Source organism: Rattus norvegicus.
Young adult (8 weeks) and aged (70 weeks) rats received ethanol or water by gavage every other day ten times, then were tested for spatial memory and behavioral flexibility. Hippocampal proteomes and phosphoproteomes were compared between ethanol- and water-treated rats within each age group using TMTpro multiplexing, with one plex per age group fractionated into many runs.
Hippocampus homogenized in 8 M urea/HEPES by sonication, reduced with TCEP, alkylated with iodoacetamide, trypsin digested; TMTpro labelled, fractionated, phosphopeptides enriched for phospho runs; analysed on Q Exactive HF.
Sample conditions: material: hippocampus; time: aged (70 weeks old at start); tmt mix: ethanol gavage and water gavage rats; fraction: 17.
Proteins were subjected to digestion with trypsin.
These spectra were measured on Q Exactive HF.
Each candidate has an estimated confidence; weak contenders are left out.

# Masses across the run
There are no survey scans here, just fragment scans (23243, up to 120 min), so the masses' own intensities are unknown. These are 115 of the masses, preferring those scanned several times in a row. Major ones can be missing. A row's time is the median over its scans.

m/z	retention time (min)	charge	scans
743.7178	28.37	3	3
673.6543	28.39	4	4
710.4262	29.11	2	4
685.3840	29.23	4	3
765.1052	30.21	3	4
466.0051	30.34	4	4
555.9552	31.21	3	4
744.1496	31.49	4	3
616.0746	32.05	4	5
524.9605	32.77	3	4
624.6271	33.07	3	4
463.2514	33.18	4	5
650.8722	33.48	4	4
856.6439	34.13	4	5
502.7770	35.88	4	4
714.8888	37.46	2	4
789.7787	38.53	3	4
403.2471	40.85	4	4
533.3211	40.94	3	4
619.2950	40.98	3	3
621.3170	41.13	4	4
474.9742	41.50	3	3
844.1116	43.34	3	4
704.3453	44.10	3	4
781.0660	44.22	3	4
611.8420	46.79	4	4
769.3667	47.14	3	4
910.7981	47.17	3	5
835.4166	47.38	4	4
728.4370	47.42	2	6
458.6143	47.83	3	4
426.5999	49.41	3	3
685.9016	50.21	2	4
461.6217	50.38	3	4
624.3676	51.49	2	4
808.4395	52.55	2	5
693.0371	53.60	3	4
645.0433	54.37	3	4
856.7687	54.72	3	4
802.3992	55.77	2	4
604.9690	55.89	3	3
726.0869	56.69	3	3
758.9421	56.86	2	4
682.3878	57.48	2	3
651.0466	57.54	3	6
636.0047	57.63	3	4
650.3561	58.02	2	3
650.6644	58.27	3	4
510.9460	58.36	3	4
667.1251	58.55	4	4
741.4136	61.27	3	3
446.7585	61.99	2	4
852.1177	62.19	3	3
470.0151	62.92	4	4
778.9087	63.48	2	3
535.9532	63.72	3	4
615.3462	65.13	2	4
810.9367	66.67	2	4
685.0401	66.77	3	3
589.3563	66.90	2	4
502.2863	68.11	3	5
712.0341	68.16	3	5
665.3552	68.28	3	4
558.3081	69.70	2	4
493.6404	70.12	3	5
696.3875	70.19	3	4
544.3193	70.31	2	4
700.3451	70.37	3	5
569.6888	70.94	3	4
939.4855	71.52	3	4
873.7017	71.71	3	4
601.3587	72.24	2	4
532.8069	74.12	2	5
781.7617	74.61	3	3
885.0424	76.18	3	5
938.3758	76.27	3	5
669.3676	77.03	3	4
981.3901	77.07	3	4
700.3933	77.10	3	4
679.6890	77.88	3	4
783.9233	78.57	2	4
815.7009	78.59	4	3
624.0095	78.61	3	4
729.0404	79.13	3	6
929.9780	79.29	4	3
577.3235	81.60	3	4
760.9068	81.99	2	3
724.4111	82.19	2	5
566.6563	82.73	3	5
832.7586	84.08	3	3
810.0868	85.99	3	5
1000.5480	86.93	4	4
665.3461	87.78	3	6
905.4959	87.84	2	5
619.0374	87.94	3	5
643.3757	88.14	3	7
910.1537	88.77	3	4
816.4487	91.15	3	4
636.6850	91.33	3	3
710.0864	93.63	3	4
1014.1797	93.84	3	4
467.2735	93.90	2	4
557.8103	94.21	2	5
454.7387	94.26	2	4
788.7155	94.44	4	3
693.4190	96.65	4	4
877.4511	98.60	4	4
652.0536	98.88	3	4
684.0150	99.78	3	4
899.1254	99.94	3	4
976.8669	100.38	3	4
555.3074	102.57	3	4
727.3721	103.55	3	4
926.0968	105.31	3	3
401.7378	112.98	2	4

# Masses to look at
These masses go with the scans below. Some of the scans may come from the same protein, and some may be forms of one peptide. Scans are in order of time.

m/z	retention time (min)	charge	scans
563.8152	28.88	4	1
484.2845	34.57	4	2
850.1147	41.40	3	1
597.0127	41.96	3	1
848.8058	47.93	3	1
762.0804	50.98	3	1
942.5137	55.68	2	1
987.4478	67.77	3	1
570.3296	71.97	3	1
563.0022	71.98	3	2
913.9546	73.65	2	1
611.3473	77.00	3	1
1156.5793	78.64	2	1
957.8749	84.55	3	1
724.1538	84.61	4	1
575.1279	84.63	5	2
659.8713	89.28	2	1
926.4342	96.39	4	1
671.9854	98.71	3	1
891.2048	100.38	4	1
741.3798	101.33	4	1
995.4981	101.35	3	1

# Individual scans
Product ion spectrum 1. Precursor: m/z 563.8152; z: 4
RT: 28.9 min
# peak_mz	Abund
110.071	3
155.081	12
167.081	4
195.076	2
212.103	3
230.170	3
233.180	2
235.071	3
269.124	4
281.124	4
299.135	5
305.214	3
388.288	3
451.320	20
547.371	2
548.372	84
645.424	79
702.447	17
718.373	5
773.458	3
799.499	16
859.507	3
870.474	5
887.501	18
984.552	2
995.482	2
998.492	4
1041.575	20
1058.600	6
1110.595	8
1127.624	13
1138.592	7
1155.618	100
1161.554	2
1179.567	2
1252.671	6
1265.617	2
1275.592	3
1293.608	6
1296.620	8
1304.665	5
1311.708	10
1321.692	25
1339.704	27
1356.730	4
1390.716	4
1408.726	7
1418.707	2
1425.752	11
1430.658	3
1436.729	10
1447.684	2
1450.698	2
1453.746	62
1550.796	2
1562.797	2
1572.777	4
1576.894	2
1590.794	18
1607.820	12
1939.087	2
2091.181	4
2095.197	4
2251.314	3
ID: [TMTpro]-RTPNNPGNPSNPGPPK[TMTpro] - confident
Protein: Voltage-dependent P/Q-type calcium channel subunit alpha-1A (Cacna1a, P54282)
Fragment ions: 451.320 [y1] | 548.372 [y2] | 645.424 [y3] | 702.447 [y4] | 799.499 [y5] | 773.458 [b4] | 887.501 [b5] | 984.552 [b6] | 1041.575 [b7] | 1155.618 [b8] | 1252.671 [b9] | 1339.704 [b10] | 1453.746 [b11] | 1550.796 [b12] | 1607.820 [b13] | 870.474 [b5-NH3] | 1138.592 [b8-NH3] | 1321.692 [b10-H2O] | 1436.729 [b11-NH3] | 718.373 [b11-H2O(2+)] | 1590.794 [b13-NH3] | 859.507 [a5] | 1127.624 [a8] | 1311.708 [a10] | 1425.752 [a11] | 155.081 [internal-PG] | 212.103 [internal-PN] | 269.124 [internal-NPG] | 281.124 [internal-NPS-H2O] | 299.135 [internal-NPS] | 305.214 [cleaved tag]

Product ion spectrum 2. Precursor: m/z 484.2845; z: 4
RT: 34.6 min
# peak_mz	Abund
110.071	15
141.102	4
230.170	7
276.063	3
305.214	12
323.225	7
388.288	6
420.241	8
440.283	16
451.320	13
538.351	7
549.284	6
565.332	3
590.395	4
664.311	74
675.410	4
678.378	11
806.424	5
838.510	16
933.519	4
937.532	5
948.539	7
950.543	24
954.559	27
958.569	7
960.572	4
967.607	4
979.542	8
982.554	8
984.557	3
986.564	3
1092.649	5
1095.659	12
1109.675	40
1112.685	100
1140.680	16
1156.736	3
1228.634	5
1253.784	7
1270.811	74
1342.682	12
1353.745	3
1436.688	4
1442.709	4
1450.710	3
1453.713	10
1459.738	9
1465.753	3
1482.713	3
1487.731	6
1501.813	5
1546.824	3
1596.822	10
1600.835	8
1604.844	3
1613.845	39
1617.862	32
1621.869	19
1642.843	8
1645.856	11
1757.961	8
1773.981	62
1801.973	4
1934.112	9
ID: unknown

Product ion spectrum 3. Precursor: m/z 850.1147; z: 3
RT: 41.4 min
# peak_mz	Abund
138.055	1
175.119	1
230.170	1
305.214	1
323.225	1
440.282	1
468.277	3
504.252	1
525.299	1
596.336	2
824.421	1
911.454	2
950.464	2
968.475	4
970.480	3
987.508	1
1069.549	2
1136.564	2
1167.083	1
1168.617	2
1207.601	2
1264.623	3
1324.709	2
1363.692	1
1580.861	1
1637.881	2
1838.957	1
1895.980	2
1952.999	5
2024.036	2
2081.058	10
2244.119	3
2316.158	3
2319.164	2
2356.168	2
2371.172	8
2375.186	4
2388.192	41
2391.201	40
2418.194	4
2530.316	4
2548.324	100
ID: [TMTpro]-YGAGGGGSGPAAGVVVGAAGGR[Methyl]GAGGSR - likely
Protein: Voltage-dependent P/Q-type calcium channel subunit alpha-1A (Cacna1a, P54282), if the peptide is right
Fragment ions: 175.119 [y1] | 504.252 [y6] | 987.508 [y12] | 1580.861 [y19] | 1637.881 [y20] | 1838.957 [y23] | 1895.980 [y24] | 1952.999 [y25] | 2024.036 [y26] | 2081.058 [y27] | 468.277 [b1] | 525.299 [b2] | 596.336 [b3] | 824.421 [b7] | 911.454 [b8] | 968.475 [b9] | 1136.564 [b11] | 1207.601 [b12] | 1264.623 [b13] | 1363.692 [b14] | 970.480 [y12-NH3] | 1069.549 [y13-NH3] | 1168.617 [y14-NH3] | 1324.709 [y16-NH3] | 950.464 [b9-H2O] | 440.282 [a1] | 2548.324 [precursor] | 305.214 [cleaved tag]

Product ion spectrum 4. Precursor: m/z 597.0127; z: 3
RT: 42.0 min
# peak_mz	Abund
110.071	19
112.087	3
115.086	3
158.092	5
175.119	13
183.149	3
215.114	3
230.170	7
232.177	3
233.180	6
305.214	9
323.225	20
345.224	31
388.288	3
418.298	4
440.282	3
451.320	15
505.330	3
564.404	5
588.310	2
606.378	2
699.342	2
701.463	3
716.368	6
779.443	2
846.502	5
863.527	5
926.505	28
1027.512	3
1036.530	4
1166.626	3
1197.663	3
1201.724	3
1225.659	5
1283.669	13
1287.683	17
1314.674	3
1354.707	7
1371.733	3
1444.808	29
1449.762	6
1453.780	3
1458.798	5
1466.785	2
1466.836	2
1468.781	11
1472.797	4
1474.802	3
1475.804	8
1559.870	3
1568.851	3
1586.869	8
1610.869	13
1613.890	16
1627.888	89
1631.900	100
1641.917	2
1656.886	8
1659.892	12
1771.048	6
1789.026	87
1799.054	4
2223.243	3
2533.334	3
ID: [TMTpro]-LSTTRPIQQDLGR - confident
Protein: Voltage-dependent P/Q-type calcium channel subunit alpha-1A (Cacna1a, P54282)
Fragment ions: 175.119 [y1] | 345.224 [y3] | 588.310 [y5] | 716.368 [y6] | 926.505 [y8] | 1371.733 [y12] | 418.298 [b1] | 505.330 [b2] | 606.378 [b3] | 863.527 [b5] | 1201.724 [b8] | 1444.808 [b10] | 779.443 [b11(2+)] | 158.092 [y1-NH3] | 215.114 [y2-NH3] | 699.342 [y6-NH3] | 1166.626 [y10-NH3] | 1354.707 [y12-NH3] | 846.502 [b5-NH3] | 1789.026 [precursor] | 112.087 [imm R-NH3] | 305.214 [cleaved tag]

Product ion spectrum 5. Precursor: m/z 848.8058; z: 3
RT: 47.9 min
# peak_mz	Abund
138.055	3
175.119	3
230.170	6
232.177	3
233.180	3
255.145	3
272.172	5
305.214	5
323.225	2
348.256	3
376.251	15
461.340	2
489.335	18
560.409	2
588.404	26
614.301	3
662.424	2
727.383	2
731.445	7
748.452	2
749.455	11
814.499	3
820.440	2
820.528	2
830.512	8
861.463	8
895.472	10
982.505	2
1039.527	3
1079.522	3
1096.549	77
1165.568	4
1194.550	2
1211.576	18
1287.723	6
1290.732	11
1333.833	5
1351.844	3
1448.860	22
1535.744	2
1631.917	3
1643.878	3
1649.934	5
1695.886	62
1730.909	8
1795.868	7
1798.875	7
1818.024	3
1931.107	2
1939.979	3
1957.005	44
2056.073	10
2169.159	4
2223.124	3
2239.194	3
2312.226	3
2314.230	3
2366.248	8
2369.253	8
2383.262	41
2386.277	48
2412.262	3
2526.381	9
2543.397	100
ID: [TMTpro]-AIVPESK[TMTpro]N[Deamidated]GGSPALNNNPR - confident
Protein: Phospholipid phosphatase 3 (Plpp3, P97544)
Fragment ions: 175.119 [y1] | 272.172 [y2] | 614.301 [y5] | 727.383 [y6] | 895.472 [y8] | 982.505 [y9] | 1039.527 [y10] | 1096.549 [y11] | 1211.576 [y12] | 1643.878 [y13] | 1730.909 [y14] | 1957.005 [y16] | 2056.073 [y17] | 2169.159 [y18] | 376.251 [b1] | 489.335 [b2] | 588.404 [b3] | 814.499 [b5] | 1333.833 [b7] | 1448.860 [b8] | 1649.934 [b11] | 1818.024 [b13] | 1931.107 [b14] | 255.145 [y2-NH3] | 1079.522 [y11-NH3] | 1194.550 [y12-NH3] | 1939.979 [y16-NH3] | 1631.917 [b11-H2O] | 348.256 [a1] | 461.340 [a2] | 560.409 [a3] | 861.463 [internal-PESK[TMTpro]N[Deamidated]] | 305.214 [cleaved tag]

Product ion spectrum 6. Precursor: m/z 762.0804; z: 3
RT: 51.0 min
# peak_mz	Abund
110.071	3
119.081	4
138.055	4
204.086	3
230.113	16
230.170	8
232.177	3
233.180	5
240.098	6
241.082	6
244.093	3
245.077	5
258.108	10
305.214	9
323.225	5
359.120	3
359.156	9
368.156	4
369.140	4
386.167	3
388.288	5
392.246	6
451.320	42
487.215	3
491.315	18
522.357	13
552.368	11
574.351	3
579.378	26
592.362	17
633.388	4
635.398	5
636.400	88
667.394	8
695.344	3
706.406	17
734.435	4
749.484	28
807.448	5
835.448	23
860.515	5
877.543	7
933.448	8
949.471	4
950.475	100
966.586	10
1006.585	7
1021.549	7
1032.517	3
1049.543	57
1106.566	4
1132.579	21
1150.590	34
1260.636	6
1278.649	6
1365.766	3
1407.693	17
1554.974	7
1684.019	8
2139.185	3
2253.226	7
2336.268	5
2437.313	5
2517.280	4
ID: [TMTpro]-SVTNEDVTQEQLGGAK[TMTpro] - confident
Protein: Propionyl-CoA carboxylase beta chain, mitochondrial (Pccb, P07633)
Fragment ions: 451.320 [y1] | 522.357 [y2] | 579.378 [y3] | 636.400 [y4] | 749.484 [y5] | 877.543 [y6] | 1006.585 [y7] | 392.246 [b1] | 491.315 [b2] | 592.362 [b3] | 706.406 [b4] | 835.448 [b5] | 950.475 [b6] | 1049.543 [b7] | 1150.590 [b8] | 1278.649 [b9] | 1407.693 [b10] | 860.515 [y6-NH3] | 574.351 [b3-H2O] | 933.448 [b6-NH3] | 1032.517 [b7-NH3] | 1132.579 [b8-H2O] | 1260.636 [b9-H2O] | 807.448 [a5] | 1021.549 [a7] | 230.113 [internal-TQ] | 240.098 [internal-QE-H2O] | 244.093 [internal-NE] | 245.077 [internal-ED] | 258.108 [internal-QE] | 359.120 [internal-NED] | 359.156 [internal-TQE] | 368.156 [internal-QEQ-H2O] | 386.167 [internal-QEQ] | 487.215 [internal-TQEQ] | 305.214 [cleaved tag]

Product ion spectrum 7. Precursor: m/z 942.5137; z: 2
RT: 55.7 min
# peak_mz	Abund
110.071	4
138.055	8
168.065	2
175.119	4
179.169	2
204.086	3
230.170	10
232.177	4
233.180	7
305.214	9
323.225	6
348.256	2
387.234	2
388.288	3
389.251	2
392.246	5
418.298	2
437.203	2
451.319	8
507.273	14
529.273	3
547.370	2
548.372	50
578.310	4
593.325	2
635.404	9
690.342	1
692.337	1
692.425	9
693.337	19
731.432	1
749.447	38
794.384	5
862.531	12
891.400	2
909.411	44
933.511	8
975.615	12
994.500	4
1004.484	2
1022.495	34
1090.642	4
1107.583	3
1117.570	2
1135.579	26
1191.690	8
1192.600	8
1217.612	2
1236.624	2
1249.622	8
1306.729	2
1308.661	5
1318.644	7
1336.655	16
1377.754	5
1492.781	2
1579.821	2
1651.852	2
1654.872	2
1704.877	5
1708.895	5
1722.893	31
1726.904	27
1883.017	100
ID: [TMTpro]-SDAN[Deamidated]TDLIGGSPK[TMTpro] - confident
Protein: Monocarboxylate transporter 1 (Slc16a1, P53987)
Fragment ions: 451.319 [y1] | 548.372 [y2] | 635.404 [y3] | 692.425 [y4] | 749.447 [y5] | 862.531 [y6] | 975.615 [y7] | 1090.642 [y8] | 1191.690 [y9] | 1377.754 [y11] | 1492.781 [y12] | 392.246 [b1] | 507.273 [b2] | 578.310 [b3] | 693.337 [b4] | 794.384 [b5] | 909.411 [b6] | 1022.495 [b7] | 1135.579 [b8] | 1192.600 [b9] | 1249.622 [b10] | 1336.655 [b11] | 731.432 [y5-H2O] | 891.400 [b6-H2O] | 1004.484 [b7-H2O] | 1117.570 [b8-H2O] | 1318.644 [b11-H2O] | 994.500 [a7] | 1107.583 [a8] | 1308.661 [a11] | 933.511 [precursor-H2O(2+)] | 305.214 [cleaved tag]

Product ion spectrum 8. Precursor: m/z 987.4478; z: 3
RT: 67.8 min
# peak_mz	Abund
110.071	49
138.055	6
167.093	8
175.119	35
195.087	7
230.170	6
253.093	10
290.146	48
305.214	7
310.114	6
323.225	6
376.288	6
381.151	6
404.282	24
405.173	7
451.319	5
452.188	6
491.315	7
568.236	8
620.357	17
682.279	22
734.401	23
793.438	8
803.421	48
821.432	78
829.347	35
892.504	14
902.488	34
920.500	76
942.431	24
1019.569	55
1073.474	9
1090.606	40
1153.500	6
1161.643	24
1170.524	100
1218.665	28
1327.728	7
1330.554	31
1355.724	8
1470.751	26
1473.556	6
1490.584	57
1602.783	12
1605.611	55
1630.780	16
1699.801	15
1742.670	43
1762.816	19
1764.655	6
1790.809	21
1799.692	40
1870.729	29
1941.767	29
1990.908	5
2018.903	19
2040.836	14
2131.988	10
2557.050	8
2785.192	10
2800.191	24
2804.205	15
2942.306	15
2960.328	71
ID: [TMTpro]-VSENSVVAAGHDC[Carbamidomethyl]C[Carbamidomethyl]PMLFNYDDR - confident
Protein: Actin-related protein 2/3 complex subunit 1A (Arpc1a, Q99PD4)
Fragment ions: 175.119 [y1] | 290.146 [y2] | 405.173 [y3] | 568.236 [y4] | 682.279 [y5] | 829.347 [y6] | 942.431 [y7] | 1073.474 [y8] | 1170.524 [y9] | 1330.554 [y10] | 1490.584 [y11] | 1605.611 [y12] | 1742.670 [y13] | 1799.692 [y14] | 1870.729 [y15] | 1941.767 [y16] | 2040.836 [y17] | 2557.050 [y22] | 404.282 [b1] | 491.315 [b2] | 620.357 [b3] | 734.401 [b4] | 821.432 [b5] | 920.500 [b6] | 1019.569 [b7] | 1090.606 [b8] | 1161.643 [b9] | 1218.665 [b10] | 1355.724 [b11] | 1470.751 [b12] | 1630.780 [b13] | 1790.809 [b14] | 2018.903 [b16] | 2131.988 [b17] | 1153.500 [y9-NH3] | 1473.556 [y11-NH3] | 803.421 [b5-H2O] | 902.488 [b6-H2O] | 376.288 [a1] | 793.438 [a5] | 892.504 [a6] | 1327.728 [a11] | 1602.783 [a13] | 1762.816 [a14] | 1990.908 [a16] | 2960.328 [precursor] | 167.093 [internal-GH-CO] | 195.087 [internal-GH] | 253.093 [internal-HD] | 310.114 [internal-GHD] | 381.151 [internal-AGHD] | 110.071 [imm H] | 305.214 [cleaved tag]

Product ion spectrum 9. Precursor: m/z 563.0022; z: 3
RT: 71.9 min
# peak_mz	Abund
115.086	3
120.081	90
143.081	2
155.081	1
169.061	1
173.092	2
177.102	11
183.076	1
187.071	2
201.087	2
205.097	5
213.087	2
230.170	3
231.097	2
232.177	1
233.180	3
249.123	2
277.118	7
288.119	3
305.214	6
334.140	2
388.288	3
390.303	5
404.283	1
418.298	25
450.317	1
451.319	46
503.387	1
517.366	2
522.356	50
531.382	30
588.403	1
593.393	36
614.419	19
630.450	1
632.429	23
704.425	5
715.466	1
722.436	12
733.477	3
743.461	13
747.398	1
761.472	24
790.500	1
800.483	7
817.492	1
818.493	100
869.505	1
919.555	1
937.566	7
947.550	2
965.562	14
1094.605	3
ID: [TMTpro]-IITEGFEAAK[TMTpro] - confident
Protein: T-complex protein 1 subunit zeta (Cct6a, F7ELS2)
Fragment ions: 451.319 [y1] | 522.356 [y2] | 593.393 [y3] | 722.436 [y4] | 869.505 [y5] | 418.298 [b1] | 531.382 [b2] | 632.429 [b3] | 761.472 [b4] | 818.493 [b5] | 965.562 [b6] | 1094.605 [b7] | 704.425 [y4-H2O] | 614.419 [b3-H2O] | 743.461 [b4-H2O] | 800.483 [b5-H2O] | 947.550 [b6-H2O] | 390.303 [a1] | 503.387 [a2] | 733.477 [a4] | 790.500 [a5] | 937.566 [a6] | 115.086 [internal-AA-CO] | 143.081 [internal-AA] | 169.061 [internal-EG-H2O] | 173.092 [internal-EA-CO] | 177.102 [internal-GF-CO] | 183.076 [internal-EA-H2O] | 187.071 [internal-EG] | 201.087 [internal-EA] | 205.097 [internal-GF] | 213.087 [internal-TE-H2O] | 231.097 [internal-TE] | 249.123 [internal-FE-CO] | 277.118 [internal-FE] | 288.119 [internal-TEG] | 334.140 [internal-EGF] | 120.081 [imm F] | 305.214 [cleaved tag]

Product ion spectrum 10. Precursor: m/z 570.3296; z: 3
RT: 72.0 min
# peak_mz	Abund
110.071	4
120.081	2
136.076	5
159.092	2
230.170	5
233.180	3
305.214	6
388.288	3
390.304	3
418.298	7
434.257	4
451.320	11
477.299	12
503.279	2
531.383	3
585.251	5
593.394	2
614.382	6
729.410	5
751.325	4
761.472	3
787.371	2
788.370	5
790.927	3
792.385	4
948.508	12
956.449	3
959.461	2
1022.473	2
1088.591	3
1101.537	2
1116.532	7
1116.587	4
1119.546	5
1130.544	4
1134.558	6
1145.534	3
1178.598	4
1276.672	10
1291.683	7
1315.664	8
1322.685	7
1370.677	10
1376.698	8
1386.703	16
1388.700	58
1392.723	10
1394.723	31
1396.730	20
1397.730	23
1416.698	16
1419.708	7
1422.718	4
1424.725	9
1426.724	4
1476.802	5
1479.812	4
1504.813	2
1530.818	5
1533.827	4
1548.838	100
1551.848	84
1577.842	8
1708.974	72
ID: [TMTpro]-IITEGFEAAK[TMTpro], carrying a sodium ion in place of a proton (+21.982 Da) at an undetermined site - possible
Protein: T-complex protein 1 subunit zeta (Cct6a, F7ELS2), if the peptide is right
Fragment ions: 451.320 [y1] | 593.394 [y3] | 948.508 [y6] | 1178.598 [y8] | 1291.683 [y9] | 418.298 [b1] | 531.383 [b2] | 761.472 [b4] | 1116.587 [b7] | 390.304 [a1] | 1088.591 [a7] | 1708.974 [precursor] | 120.081 [imm F] | 305.214 [cleaved tag]

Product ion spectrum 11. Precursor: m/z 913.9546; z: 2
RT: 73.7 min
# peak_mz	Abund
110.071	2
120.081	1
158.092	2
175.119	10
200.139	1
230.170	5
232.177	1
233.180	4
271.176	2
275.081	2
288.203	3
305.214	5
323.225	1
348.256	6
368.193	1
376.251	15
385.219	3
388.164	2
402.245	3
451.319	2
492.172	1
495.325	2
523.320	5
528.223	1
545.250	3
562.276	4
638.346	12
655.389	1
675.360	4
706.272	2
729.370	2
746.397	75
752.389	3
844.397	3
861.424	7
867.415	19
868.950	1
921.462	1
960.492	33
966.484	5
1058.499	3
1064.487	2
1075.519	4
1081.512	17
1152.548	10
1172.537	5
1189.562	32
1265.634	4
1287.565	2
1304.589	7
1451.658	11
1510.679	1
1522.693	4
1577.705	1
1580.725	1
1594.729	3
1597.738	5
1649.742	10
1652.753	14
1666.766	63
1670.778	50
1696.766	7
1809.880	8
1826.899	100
ID: [TMTpro]-AFDNDVDALC[Carbamidomethyl]NLR - confident
Protein: Propionyl-CoA carboxylase beta chain, mitochondrial (Pccb, P07633)
Fragment ions: 175.119 [y1] | 288.203 [y2] | 402.245 [y3] | 562.276 [y4] | 675.360 [y5] | 746.397 [y6] | 861.424 [y7] | 960.492 [y8] | 1075.519 [y9] | 1189.562 [y10] | 1304.589 [y11] | 1451.658 [y12] | 376.251 [b1] | 523.320 [b2] | 638.346 [b3] | 752.389 [b4] | 867.415 [b5] | 966.484 [b6] | 1081.512 [b7] | 1152.548 [b8] | 1265.634 [b9] | 158.092 [y1-NH3] | 271.176 [y2-NH3] | 385.219 [y3-NH3] | 545.250 [y4-NH3] | 729.370 [y6-NH3] | 844.397 [y7-NH3] | 1058.499 [y9-NH3] | 1172.537 [y10-NH3] | 1287.565 [y11-NH3] | 1064.487 [b7-NH3] | 348.256 [a1] | 495.325 [a2] | 1826.899 [precursor] | 275.081 [internal-C[Carbamidomethyl]N] | 388.164 [internal-LC[Carbamidomethyl]N] | 492.172 [internal-FDND] | 120.081 [imm F] | 305.214 [cleaved tag]

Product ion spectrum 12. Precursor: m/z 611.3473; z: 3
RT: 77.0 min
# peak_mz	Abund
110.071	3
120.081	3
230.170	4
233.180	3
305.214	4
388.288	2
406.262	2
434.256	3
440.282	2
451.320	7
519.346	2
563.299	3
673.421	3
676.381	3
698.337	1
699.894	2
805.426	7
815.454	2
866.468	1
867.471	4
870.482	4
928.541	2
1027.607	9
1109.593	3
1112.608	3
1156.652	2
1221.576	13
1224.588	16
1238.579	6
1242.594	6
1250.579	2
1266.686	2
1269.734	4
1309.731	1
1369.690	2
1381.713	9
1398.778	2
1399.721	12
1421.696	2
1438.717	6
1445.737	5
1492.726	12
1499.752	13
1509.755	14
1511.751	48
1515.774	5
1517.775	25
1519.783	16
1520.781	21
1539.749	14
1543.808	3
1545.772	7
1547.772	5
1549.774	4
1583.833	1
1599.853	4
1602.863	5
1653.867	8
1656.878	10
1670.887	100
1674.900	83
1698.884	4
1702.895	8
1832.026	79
ID: [TMTpro]-EELEVLVQDK[TMTpro] and a sodium ion in place of a proton (+21.982 Da), position not fixed by the fragments - possible
Protein: Dihydropyrimidinase-related protein 1 (Crmp1, Q62950), if the peptide is right
Fragment ions: 451.320 [y1] | 815.454 [y4] | 928.541 [y5] | 1027.607 [y6] | 1156.652 [y7] | 1269.734 [y8] | 1398.778 [y9] | 699.894 [y9(2+)] | 434.256 [b1] | 563.299 [b2] | 676.381 [b3] | 805.426 [b4] | 1381.713 [b9] | 406.262 [a1] | 1832.026 [precursor] | 305.214 [cleaved tag]

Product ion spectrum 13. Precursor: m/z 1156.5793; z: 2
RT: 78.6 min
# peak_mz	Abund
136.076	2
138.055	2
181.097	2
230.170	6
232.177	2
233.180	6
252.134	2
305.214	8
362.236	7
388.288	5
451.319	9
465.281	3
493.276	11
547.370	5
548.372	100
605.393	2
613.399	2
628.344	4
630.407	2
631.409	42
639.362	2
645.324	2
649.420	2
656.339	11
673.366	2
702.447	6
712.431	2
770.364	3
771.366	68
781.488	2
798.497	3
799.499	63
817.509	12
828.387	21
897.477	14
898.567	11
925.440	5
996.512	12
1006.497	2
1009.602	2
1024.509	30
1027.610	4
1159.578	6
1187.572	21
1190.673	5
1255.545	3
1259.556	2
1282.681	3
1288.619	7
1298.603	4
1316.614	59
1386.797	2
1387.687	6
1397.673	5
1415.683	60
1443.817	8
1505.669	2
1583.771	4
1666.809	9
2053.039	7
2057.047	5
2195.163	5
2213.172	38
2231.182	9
ID: [TMTpro]-GMYDGPVYEVPAT[Phospho]PK[TMTpro] - confident
Protein: Dihydropyrimidinase-related protein 1 (Crmp1, Q62950)
Fragment ions: 451.319 [y1] | 548.372 [y2] | 897.477 [y5] | 362.236 [b1] | 493.276 [b2] | 656.339 [b3] | 771.366 [b4] | 828.387 [b5] | 925.440 [b6] | 1024.509 [b7] | 1187.572 [b8] | 1316.614 [b9] | 1415.683 [b10] | 1583.771 [b12] | 631.409 [y3-H3PO4] | 702.447 [y4-H3PO4] | 799.499 [y5-H3PO4] | 898.567 [y6-H3PO4] | 1027.610 [y7-H3PO4] | 1190.673 [y8-H3PO4] | 1386.797 [y10-H3PO4] | 1443.817 [y11-H3PO4] | 1006.497 [b7-H2O] | 1298.603 [b9-H2O] | 1397.673 [b10-H2O] | 1666.809 [b13-H3PO4] | 465.281 [a2] | 628.344 [a3] | 996.512 [a7] | 1159.578 [a8] | 1288.619 [a9] | 1387.687 [a10] | 136.076 [imm Y] | 305.214 [cleaved tag]

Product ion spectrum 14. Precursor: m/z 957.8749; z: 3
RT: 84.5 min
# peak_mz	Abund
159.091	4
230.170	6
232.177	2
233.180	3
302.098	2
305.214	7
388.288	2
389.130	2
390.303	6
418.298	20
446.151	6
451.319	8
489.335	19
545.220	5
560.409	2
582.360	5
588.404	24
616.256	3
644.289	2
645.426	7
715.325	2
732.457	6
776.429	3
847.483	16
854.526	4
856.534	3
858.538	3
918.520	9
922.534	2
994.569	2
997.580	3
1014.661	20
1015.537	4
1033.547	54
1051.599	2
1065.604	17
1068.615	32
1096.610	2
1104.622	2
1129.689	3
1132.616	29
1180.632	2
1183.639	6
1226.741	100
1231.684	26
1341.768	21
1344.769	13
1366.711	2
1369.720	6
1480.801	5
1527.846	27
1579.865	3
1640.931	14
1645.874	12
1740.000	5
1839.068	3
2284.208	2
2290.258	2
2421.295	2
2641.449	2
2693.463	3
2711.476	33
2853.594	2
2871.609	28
ID: [TMTpro]-IAVGSDADVVIWDPDK[TMTpro]MK[TMTpro] - confident
Protein: Dihydropyrimidinase-related protein 1 (Crmp1, Q62950)
Fragment ions: 451.319 [y1] | 582.360 [y2] | 1014.661 [y3] | 1129.689 [y4] | 1226.741 [y5] | 1341.768 [y6] | 1527.846 [y7] | 1640.931 [y8] | 1740.000 [y9] | 1839.068 [y10] | 2284.208 [y15] | 418.298 [b1] | 489.335 [b2] | 588.404 [b3] | 645.426 [b4] | 732.457 [b5] | 847.483 [b6] | 918.520 [b7] | 1033.547 [b8] | 1132.616 [b9] | 1231.684 [b10] | 1344.769 [b11] | 1645.874 [b13] | 2290.258 [b16] | 2421.295 [b17] | 1183.639 [y16-NH3(2+)] | 1015.537 [b8-H2O] | 390.303 [a1] | 560.409 [a3] | 1104.622 [a9] | 2871.609 [precursor] | 302.098 [internal-DAD] | 389.130 [internal-SDAD] | 776.429 [internal-PDK[TMTpro]M] | 159.091 [imm W] | 305.214 [cleaved tag]

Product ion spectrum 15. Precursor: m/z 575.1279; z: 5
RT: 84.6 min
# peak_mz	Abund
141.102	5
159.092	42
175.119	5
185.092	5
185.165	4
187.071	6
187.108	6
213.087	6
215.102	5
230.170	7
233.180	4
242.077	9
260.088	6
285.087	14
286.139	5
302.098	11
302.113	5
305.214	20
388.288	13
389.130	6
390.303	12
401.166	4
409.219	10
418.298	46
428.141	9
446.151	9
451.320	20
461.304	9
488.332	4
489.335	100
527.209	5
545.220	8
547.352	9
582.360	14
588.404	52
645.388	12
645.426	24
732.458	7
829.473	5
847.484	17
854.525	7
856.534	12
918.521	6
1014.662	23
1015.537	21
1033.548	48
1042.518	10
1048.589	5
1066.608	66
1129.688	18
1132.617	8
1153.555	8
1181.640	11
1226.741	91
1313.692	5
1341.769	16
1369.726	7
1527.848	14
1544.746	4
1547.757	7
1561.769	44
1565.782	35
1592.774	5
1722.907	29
The same neutral mass as scan 14, in a different charge state and at about the same time. Shared peaks include that scan's b9, y1, y2, y3, y4, y5, y6 and y7.
ID: [TMTpro]-IAVGSDADVVIWDPDK[TMTpro]MK[TMTpro] - confident
Protein: Dihydropyrimidinase-related protein 1 (Crmp1, Q62950)
Fragment ions: 451.320 [y1] | 582.360 [y2] | 1014.662 [y3] | 1129.688 [y4] | 1226.741 [y5] | 1341.769 [y6] | 1527.848 [y7] | 418.298 [b1] | 489.335 [b2] | 588.404 [b3] | 645.426 [b4] | 732.458 [b5] | 847.484 [b6] | 918.521 [b7] | 1033.548 [b8] | 1132.617 [b9] | 829.473 [b6-H2O] | 1015.537 [b8-H2O] | 390.303 [a1] | 185.092 [internal-DP-CO] | 187.071 [internal-DA] | 187.108 [internal-DV-CO] | 213.087 [internal-DP] | 215.102 [internal-DV] | 242.077 [internal-GSD-H2O] | 260.088 [internal-GSD] | 286.139 [internal-ADV] | 302.098 [internal-DAD] | 302.113 [internal-WD] | 389.130 [internal-SDAD] | 401.166 [internal-DADV] | 645.388 [internal-PDK[TMTpro]] | 159.092 [imm W] | 305.214 [cleaved tag]

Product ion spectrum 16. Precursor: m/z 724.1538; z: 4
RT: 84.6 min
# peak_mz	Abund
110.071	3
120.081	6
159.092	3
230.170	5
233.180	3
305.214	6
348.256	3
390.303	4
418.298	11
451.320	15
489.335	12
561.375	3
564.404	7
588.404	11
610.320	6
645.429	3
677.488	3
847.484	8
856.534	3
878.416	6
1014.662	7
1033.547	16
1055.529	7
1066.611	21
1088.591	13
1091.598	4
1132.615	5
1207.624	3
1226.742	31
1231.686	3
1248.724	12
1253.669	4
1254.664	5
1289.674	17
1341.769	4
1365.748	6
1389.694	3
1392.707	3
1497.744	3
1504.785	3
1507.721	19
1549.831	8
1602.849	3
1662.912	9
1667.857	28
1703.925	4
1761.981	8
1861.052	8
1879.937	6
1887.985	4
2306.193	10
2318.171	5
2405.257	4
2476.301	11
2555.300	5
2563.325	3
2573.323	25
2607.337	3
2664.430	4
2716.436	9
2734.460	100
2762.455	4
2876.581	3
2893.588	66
Compared with scan 15, the neutral mass is about 21.98 Da heavier. The peaks in common include scan 15's b3, b4, b6, b8, b9, y1, y3 and y5. Shifted by that mass: scan 15's y7 to 1549.831.
ID: [TMTpro]-IAVGSDADVVIWDPDK[TMTpro]MK[TMTpro] and a sodium ion in place of a proton (+21.982 Da), position not fixed by the fragments - probable
Protein: Dihydropyrimidinase-related protein 1 (Crmp1, Q62950)
Fragment ions: 451.320 [y1] | 1014.662 [y3] | 1226.742 [y5] | 1549.831 [y7] | 1662.912 [y8] | 1761.981 [y9] | 1861.052 [y10] | 2306.193 [y15] | 2405.257 [y16] | 2476.301 [y17] | 418.298 [b1] | 489.335 [b2] | 588.404 [b3] | 645.429 [b4] | 847.484 [b6] | 1033.547 [b8] | 1132.615 [b9] | 1231.686 [b10] | 1667.857 [b13] | 1879.937 [b15] | 390.303 [a1] | 2893.588 [precursor] | 159.092 [imm W] | 305.214 [cleaved tag]

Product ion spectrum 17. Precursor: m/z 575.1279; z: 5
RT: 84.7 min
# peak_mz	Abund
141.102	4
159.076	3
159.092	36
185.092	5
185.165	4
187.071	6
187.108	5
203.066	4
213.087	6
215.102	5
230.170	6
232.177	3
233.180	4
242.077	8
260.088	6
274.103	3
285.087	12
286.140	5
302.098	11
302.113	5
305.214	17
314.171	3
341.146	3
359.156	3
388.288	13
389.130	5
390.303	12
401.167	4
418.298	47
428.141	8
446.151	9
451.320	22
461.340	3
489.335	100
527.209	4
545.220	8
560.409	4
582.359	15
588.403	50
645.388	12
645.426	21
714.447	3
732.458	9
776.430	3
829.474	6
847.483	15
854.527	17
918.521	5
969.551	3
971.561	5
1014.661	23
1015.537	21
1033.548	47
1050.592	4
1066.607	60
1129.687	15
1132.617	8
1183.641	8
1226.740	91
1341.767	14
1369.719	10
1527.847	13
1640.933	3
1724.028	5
The same precursor as scan 15 and at about the same time. Shared peaks include scan 15's b9, y1, y2, y3, y4, y5, y6 and y7.
ID: [TMTpro]-IAVGSDADVVIWDPDK[TMTpro]MK[TMTpro] - confident
Protein: Dihydropyrimidinase-related protein 1 (Crmp1, Q62950)
Fragment ions: 451.320 [y1] | 582.359 [y2] | 1014.661 [y3] | 1129.687 [y4] | 1226.740 [y5] | 1341.767 [y6] | 1527.847 [y7] | 1640.933 [y8] | 418.298 [b1] | 489.335 [b2] | 588.403 [b3] | 645.426 [b4] | 732.458 [b5] | 847.483 [b6] | 918.521 [b7] | 1033.548 [b8] | 1132.617 [b9] | 1183.641 [y16-NH3(2+)] | 714.447 [b5-H2O] | 829.474 [b6-H2O] | 1015.537 [b8-H2O] | 390.303 [a1] | 461.340 [a2] | 560.409 [a3] | 159.076 [internal-DA-CO] | 185.092 [internal-DP-CO] | 187.071 [internal-DA] | 187.108 [internal-DV-CO] | 203.066 [internal-SD] | 213.087 [internal-DP] | 215.102 [internal-DV] | 242.077 [internal-GSD-H2O] | 260.088 [internal-GSD] | 274.103 [internal-SDA] | 286.140 [internal-ADV] | 302.098 [internal-DAD] | 302.113 [internal-WD] | 314.171 [internal-DVV] | 359.156 [internal-VGSD] | 389.130 [internal-SDAD] | 401.167 [internal-DADV] | 645.388 [internal-PDK[TMTpro]] | 776.430 [internal-PDK[TMTpro]M] | 159.092 [imm W] | 305.214 [cleaved tag]

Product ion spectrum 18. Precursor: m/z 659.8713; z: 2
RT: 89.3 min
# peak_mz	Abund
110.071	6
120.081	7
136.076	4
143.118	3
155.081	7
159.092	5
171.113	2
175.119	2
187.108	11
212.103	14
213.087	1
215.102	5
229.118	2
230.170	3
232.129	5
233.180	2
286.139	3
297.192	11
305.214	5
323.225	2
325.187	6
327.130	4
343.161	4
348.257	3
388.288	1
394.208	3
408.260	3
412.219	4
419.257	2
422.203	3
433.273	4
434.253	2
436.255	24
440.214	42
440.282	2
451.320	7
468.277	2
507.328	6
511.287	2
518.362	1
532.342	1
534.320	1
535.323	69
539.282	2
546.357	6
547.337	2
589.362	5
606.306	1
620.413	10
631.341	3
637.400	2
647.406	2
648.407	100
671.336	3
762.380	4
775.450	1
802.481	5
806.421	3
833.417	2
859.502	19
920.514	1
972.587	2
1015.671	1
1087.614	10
ID: [TMTpro]-MVIPGGIDVN - confident
Protein: Dihydropyrimidinase-related protein 1 (Crmp1, Q62950)
Fragment ions: 232.129 [y2] | 671.336 [y7] | 436.255 [b1] | 535.323 [b2] | 648.407 [b3] | 802.481 [b5] | 859.502 [b6] | 972.587 [b7] | 1087.614 [b8] | 215.102 [y2-NH3] | 408.260 [a1] | 507.328 [a2] | 620.413 [a3] | 143.118 [internal-GI-CO] | 155.081 [internal-PG] | 171.113 [internal-GI] | 212.103 [internal-PGG] | 229.118 [internal-ID] | 286.139 [internal-GID] | 325.187 [internal-IPGG] | 343.161 [internal-GGID] | 440.214 [internal-PGGID] | 539.282 [internal-PGGIDV] | 305.214 [cleaved tag]

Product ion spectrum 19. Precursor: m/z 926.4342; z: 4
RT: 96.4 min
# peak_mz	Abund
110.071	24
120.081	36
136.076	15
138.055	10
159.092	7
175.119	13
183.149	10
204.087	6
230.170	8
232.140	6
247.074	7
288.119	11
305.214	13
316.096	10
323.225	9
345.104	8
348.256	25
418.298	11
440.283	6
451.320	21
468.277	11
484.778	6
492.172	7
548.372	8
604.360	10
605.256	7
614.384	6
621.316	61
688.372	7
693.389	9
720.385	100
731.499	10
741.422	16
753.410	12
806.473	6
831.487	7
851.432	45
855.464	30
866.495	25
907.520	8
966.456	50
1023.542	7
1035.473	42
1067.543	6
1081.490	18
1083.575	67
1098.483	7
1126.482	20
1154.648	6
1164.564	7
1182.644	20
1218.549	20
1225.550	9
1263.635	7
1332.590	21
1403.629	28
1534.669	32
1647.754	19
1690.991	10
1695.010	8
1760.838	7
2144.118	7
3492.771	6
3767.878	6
ID: [TMTpro]-NSDVMDC[Carbamidomethyl]VILDDGGFLLMANHDDYTNQIGR - confident
Protein: Voltage-dependent calcium channel subunit alpha-2/delta-1 (Cacna2d1, P54290)
Fragment ions: 175.119 [y1] | 232.140 [y2] | 688.372 [y6] | 1081.490 [y9] | 1218.549 [y10] | 1332.590 [y11] | 1403.629 [y12] | 1534.669 [y13] | 1647.754 [y14] | 1760.838 [y15] | 621.316 [b3] | 720.385 [b4] | 851.432 [b5] | 966.456 [b6] | 1126.482 [b7] | 1225.550 [b8] | 1098.483 [a7] | 247.074 [internal-MD] | 345.104 [internal-DDGG] | 110.071 [imm H] | 120.081 [imm F] | 136.076 [imm Y] | 305.214 [cleaved tag]

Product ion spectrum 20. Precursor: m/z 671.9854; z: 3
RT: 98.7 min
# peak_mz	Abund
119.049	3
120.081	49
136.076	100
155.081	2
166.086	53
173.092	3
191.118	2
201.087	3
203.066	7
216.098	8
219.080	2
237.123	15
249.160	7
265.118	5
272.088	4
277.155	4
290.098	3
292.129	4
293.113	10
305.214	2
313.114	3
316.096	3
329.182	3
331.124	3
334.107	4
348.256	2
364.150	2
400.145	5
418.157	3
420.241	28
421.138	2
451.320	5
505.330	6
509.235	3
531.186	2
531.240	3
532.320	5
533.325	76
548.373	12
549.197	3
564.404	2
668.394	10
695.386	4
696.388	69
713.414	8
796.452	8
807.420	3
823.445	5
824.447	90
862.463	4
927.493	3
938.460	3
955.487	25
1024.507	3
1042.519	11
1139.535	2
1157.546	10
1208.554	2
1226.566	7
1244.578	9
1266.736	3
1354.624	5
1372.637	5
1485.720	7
ID: [TMTpro]-DLYQMSDSQLYEAF - confident
Protein: Dihydropyrimidinase-related protein 1 (Crmp1, Q62950)
Fragment ions: 166.086 [y1] | 237.123 [y2] | 420.241 [b1] | 533.325 [b2] | 696.388 [b3] | 824.447 [b4] | 955.487 [b5] | 1042.519 [b6] | 1157.546 [b7] | 1244.578 [b8] | 1372.637 [b9] | 1485.720 [b10] | 807.420 [b4-NH3] | 938.460 [b5-NH3] | 1024.507 [b6-H2O] | 1139.535 [b7-H2O] | 1226.566 [b8-H2O] | 1354.624 [b9-H2O] | 505.330 [a2] | 668.394 [a3] | 796.452 [a4] | 927.493 [a5] | 173.092 [internal-EA-CO] | 201.087 [internal-EA] | 203.066 [internal-SD] | 216.098 [internal-SQ] | 219.080 [internal-MS] | 249.160 [internal-LY-CO] | 265.118 [internal-YE-CO] | 272.088 [internal-SDS-H2O] | 277.155 [internal-LY] | 290.098 [internal-SDS] | 292.129 [internal-YQ] | 293.113 [internal-YE] | 313.114 [internal-DSQ-H2O] | 316.096 [internal-MSD-H2O] | 329.182 [internal-SQL] | 331.124 [internal-DSQ] | 334.107 [internal-MSD] | 364.150 [internal-YEA] | 418.157 [internal-SDSQ] | 421.138 [internal-MSDS] | 120.081 [imm F] | 136.076 [imm Y] | 305.214 [cleaved tag]

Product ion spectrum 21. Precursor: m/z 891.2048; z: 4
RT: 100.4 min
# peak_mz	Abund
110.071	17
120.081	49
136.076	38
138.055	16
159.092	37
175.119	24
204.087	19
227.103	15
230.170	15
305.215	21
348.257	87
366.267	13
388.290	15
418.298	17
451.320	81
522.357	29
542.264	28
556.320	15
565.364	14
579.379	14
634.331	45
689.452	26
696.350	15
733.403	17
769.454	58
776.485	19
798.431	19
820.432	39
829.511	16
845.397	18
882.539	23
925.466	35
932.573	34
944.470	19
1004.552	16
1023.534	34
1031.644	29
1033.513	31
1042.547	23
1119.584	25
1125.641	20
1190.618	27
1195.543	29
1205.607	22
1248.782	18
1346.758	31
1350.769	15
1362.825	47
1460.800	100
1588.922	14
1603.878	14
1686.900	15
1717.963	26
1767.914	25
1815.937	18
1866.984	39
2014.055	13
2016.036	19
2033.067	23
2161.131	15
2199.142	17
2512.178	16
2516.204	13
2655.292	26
ID: [TMTpro]-SK[TMTpro]T[Phospho]DLLNPEEAEDQLADIASVGSPFAR - possible; [TMTpro]-S[Phospho]K[TMTpro]TDLLNPEEAEDQLADIASVGSPFAR - possible
Same sequence; the site is what is uncertain.
Protein: Voltage-dependent P/Q-type calcium channel subunit alpha-1A (Cacna1a, P54282)
Fragment ions, assuming the first: 175.119 [y1] | 634.331 [y6] | 733.403 [y7] | 820.432 [y8] | 1004.552 [y10] | 1119.584 [y11] | 1190.618 [y12] | 1346.758 [b6] | 1460.800 [b7] | 1686.900 [b9] | 1815.937 [b10] | 2016.036 [b12] | 1248.782 [b6-H3PO4] | 1362.825 [b7-H3PO4] | 1588.922 [b9-H3PO4] | 1717.963 [b10-H3PO4] | 2033.067 [b13-H3PO4] | 2161.131 [b14-H3PO4] | 120.081 [imm F] | 305.215 [cleaved tag]

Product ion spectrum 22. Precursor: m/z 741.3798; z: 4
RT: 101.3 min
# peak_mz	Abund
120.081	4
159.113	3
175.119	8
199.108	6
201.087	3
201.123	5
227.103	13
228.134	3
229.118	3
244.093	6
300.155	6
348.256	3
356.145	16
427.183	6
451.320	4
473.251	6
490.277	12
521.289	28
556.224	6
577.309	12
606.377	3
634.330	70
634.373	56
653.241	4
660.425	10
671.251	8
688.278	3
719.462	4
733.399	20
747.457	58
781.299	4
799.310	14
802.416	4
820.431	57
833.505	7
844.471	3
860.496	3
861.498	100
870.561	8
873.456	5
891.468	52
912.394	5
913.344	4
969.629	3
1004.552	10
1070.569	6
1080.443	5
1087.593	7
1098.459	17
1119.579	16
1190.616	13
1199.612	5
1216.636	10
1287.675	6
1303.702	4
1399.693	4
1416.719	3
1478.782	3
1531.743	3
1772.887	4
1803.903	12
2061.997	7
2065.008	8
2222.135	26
ID: [TMTpro]-TDLLNPEEAEDQLADIASVGSPFAR - confident
Protein: Voltage-dependent P/Q-type calcium channel subunit alpha-1A (Cacna1a, P54282)
Fragment ions: 175.119 [y1] | 490.277 [y4] | 577.309 [y5] | 634.330 [y6] | 733.399 [y7] | 820.431 [y8] | 891.468 [y9] | 1004.552 [y10] | 1119.579 [y11] | 1190.616 [y12] | 1303.702 [y13] | 521.289 [b2] | 634.373 [b3] | 747.457 [b4] | 861.498 [b5] | 1087.593 [b7] | 1216.636 [b8] | 1287.675 [b9] | 1416.719 [b10] | 1531.743 [b11] | 1772.887 [b13] | 473.251 [y4-NH3] | 802.416 [y8-H2O] | 873.456 [y9-H2O] | 844.471 [b5-NH3] | 1070.569 [b7-NH3] | 1199.612 [b8-NH3] | 1399.693 [b10-NH3] | 606.377 [a3] | 719.462 [a4] | 833.505 [a5] | 199.108 [internal-PE-CO] | 201.087 [internal-EA] | 201.123 [internal-DL-CO] | 227.103 [internal-PE] | 228.134 [internal-LN] | 229.118 [internal-DL] | 244.093 [internal-DQ] | 300.155 [internal-LAD] | 356.145 [internal-PEE] | 427.183 [internal-PEEA] | 556.224 [internal-PEEAE] | 671.251 [internal-PEEAED] | 120.081 [imm F]

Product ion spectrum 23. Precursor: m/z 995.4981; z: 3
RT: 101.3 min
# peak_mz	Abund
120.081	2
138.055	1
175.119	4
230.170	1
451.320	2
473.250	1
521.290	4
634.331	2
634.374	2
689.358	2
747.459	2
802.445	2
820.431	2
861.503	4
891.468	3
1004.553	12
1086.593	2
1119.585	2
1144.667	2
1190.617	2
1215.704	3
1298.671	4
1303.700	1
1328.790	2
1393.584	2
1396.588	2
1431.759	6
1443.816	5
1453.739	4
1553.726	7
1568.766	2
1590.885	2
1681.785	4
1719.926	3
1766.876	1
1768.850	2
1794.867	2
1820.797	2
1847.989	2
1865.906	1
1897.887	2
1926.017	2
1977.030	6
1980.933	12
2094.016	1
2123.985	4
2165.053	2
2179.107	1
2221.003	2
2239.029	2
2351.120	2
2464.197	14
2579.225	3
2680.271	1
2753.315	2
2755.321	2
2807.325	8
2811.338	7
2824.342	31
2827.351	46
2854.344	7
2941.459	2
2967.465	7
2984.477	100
Relative to scan 22, the neutral mass is about 21.98 Da heavier. Recurring here: that scan's y1, y6, y8, y9, y10, y11, y12 and y13. Moved by the same mass: scan 22's b11 to 1553.726, b13 to 1794.867.
ID: [TMTpro]-TDLLNPEEAEDQLADIASVGSPFAR + a sodium ion in place of a proton (+21.982 Da) (site open) - probable
Protein: Voltage-dependent P/Q-type calcium channel subunit alpha-1A (Cacna1a, P54282)
Fragment ions: 175.119 [y1] | 634.331 [y6] | 820.431 [y8] | 891.468 [y9] | 1004.553 [y10] | 1119.585 [y11] | 1190.617 [y12] | 1303.700 [y13] | 1431.759 [y14] | 1768.850 [y17] | 1897.887 [y18] | 2123.985 [y20] | 2464.197 [y23] | 2579.225 [y24] | 521.290 [b2] | 634.374 [b3] | 747.459 [b4] | 861.503 [b5] | 1553.726 [b11] | 1681.785 [b12] | 1794.867 [b13] | 1865.906 [b14] | 1980.933 [b15] | 2094.016 [b16] | 2165.053 [b17] | 473.250 [y4-NH3] | 2221.003 [y21-NH3] | 1766.876 [a13] | 2984.477 [precursor] | 120.081 [imm F]

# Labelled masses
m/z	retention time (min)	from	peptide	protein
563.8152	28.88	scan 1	[TMTpro]-RTPNNPGNPSNPGPPK[TMTpro]	Cacna1a
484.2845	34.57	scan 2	unknown	-
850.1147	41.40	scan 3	[TMTpro]-YGAGGGGSGPAAGVVVGAAGGR[Methyl]GAGGSR (uncertain)	Cacna1a, if the peptide is right
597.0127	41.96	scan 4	[TMTpro]-LSTTRPIQQDLGR	Cacna1a
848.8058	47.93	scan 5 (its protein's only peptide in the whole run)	[TMTpro]-AIVPESK[TMTpro]N[Deamidated]GGSPALNNNPR	Plpp3 (rests on one peptide)
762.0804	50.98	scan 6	[TMTpro]-SVTNEDVTQEQLGGAK[TMTpro]	Pccb
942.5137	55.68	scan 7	[TMTpro]-SDAN[Deamidated]TDLIGGSPK[TMTpro]	Slc16a1
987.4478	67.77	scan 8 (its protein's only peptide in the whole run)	[TMTpro]-VSENSVVAAGHDC[Carbamidomethyl]C[Carbamidomethyl]PMLFNYDDR	Arpc1a (rests on one peptide)
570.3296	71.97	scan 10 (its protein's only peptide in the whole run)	[TMTpro]-IITEGFEAAK[TMTpro] plus a sodium ion in place of a proton (+21.982 Da), site not determined (only a guess)	Cct6a, if the peptide is right (rests on one peptide)
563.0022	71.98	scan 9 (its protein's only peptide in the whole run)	[TMTpro]-IITEGFEAAK[TMTpro]	Cct6a (rests on one peptide)
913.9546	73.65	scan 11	[TMTpro]-AFDNDVDALC[Carbamidomethyl]NLR	Pccb
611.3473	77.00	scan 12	[TMTpro]-EELEVLVQDK[TMTpro] with a sodium ion in place of a proton (+21.982 Da) (unlocalised) (only a guess)	Crmp1, if the peptide is right
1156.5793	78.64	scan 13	[TMTpro]-GMYDGPVYEVPAT[Phospho]PK[TMTpro]	Crmp1
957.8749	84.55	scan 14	[TMTpro]-IAVGSDADVVIWDPDK[TMTpro]MK[TMTpro]	Crmp1
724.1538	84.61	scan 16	[TMTpro]-IAVGSDADVVIWDPDK[TMTpro]MK[TMTpro], carrying a sodium ion in place of a proton (+21.982 Da) at an undetermined site	Crmp1
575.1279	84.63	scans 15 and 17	[TMTpro]-IAVGSDADVVIWDPDK[TMTpro]MK[TMTpro]	Crmp1
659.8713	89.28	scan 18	[TMTpro]-MVIPGGIDVN	Crmp1
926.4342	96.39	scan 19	[TMTpro]-NSDVMDC[Carbamidomethyl]VILDDGGFLLMANHDDYTNQIGR	Cacna2d1
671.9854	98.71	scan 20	[TMTpro]-DLYQMSDSQLYEAF	Crmp1
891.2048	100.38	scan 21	[TMTpro]-SK[TMTpro]T[Phospho]DLLNPEEAEDQLADIASVGSPFAR (site uncertain)	Cacna1a
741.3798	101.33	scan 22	[TMTpro]-TDLLNPEEAEDQLADIASVGSPFAR	Cacna1a
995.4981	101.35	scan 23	[TMTpro]-TDLLNPEEAEDQLADIASVGSPFAR, carrying a sodium ion in place of a proton (+21.982 Da) at an undetermined site	Cacna1a

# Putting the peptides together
- Scans 1, 4, 21, 22 and 23: 4 peptides of Voltage-dependent P/Q-type calcium channel subunit alpha-1A (Cacna1a, P54282). These scans cover residues 431-457, 1002-1014 and 1076-1091 of its 2212 residues. Scan 3 may belong here too.
- Scans 6 and 11: 2 peptides of Propionyl-CoA carboxylase beta chain, mitochondrial (Pccb, P07633). These scans cover residues 235-250 and 262-274 of its 541 residues.
- Scans 13, 14, 15, 16, 17, 18 and 20: 4 peptides of Dihydropyrimidinase-related protein 1 (Crmp1, Q62950). These scans cover residues 64-73, 172-185, 401-418 and 497-511 of its 572 residues. Scan 12 may belong here too.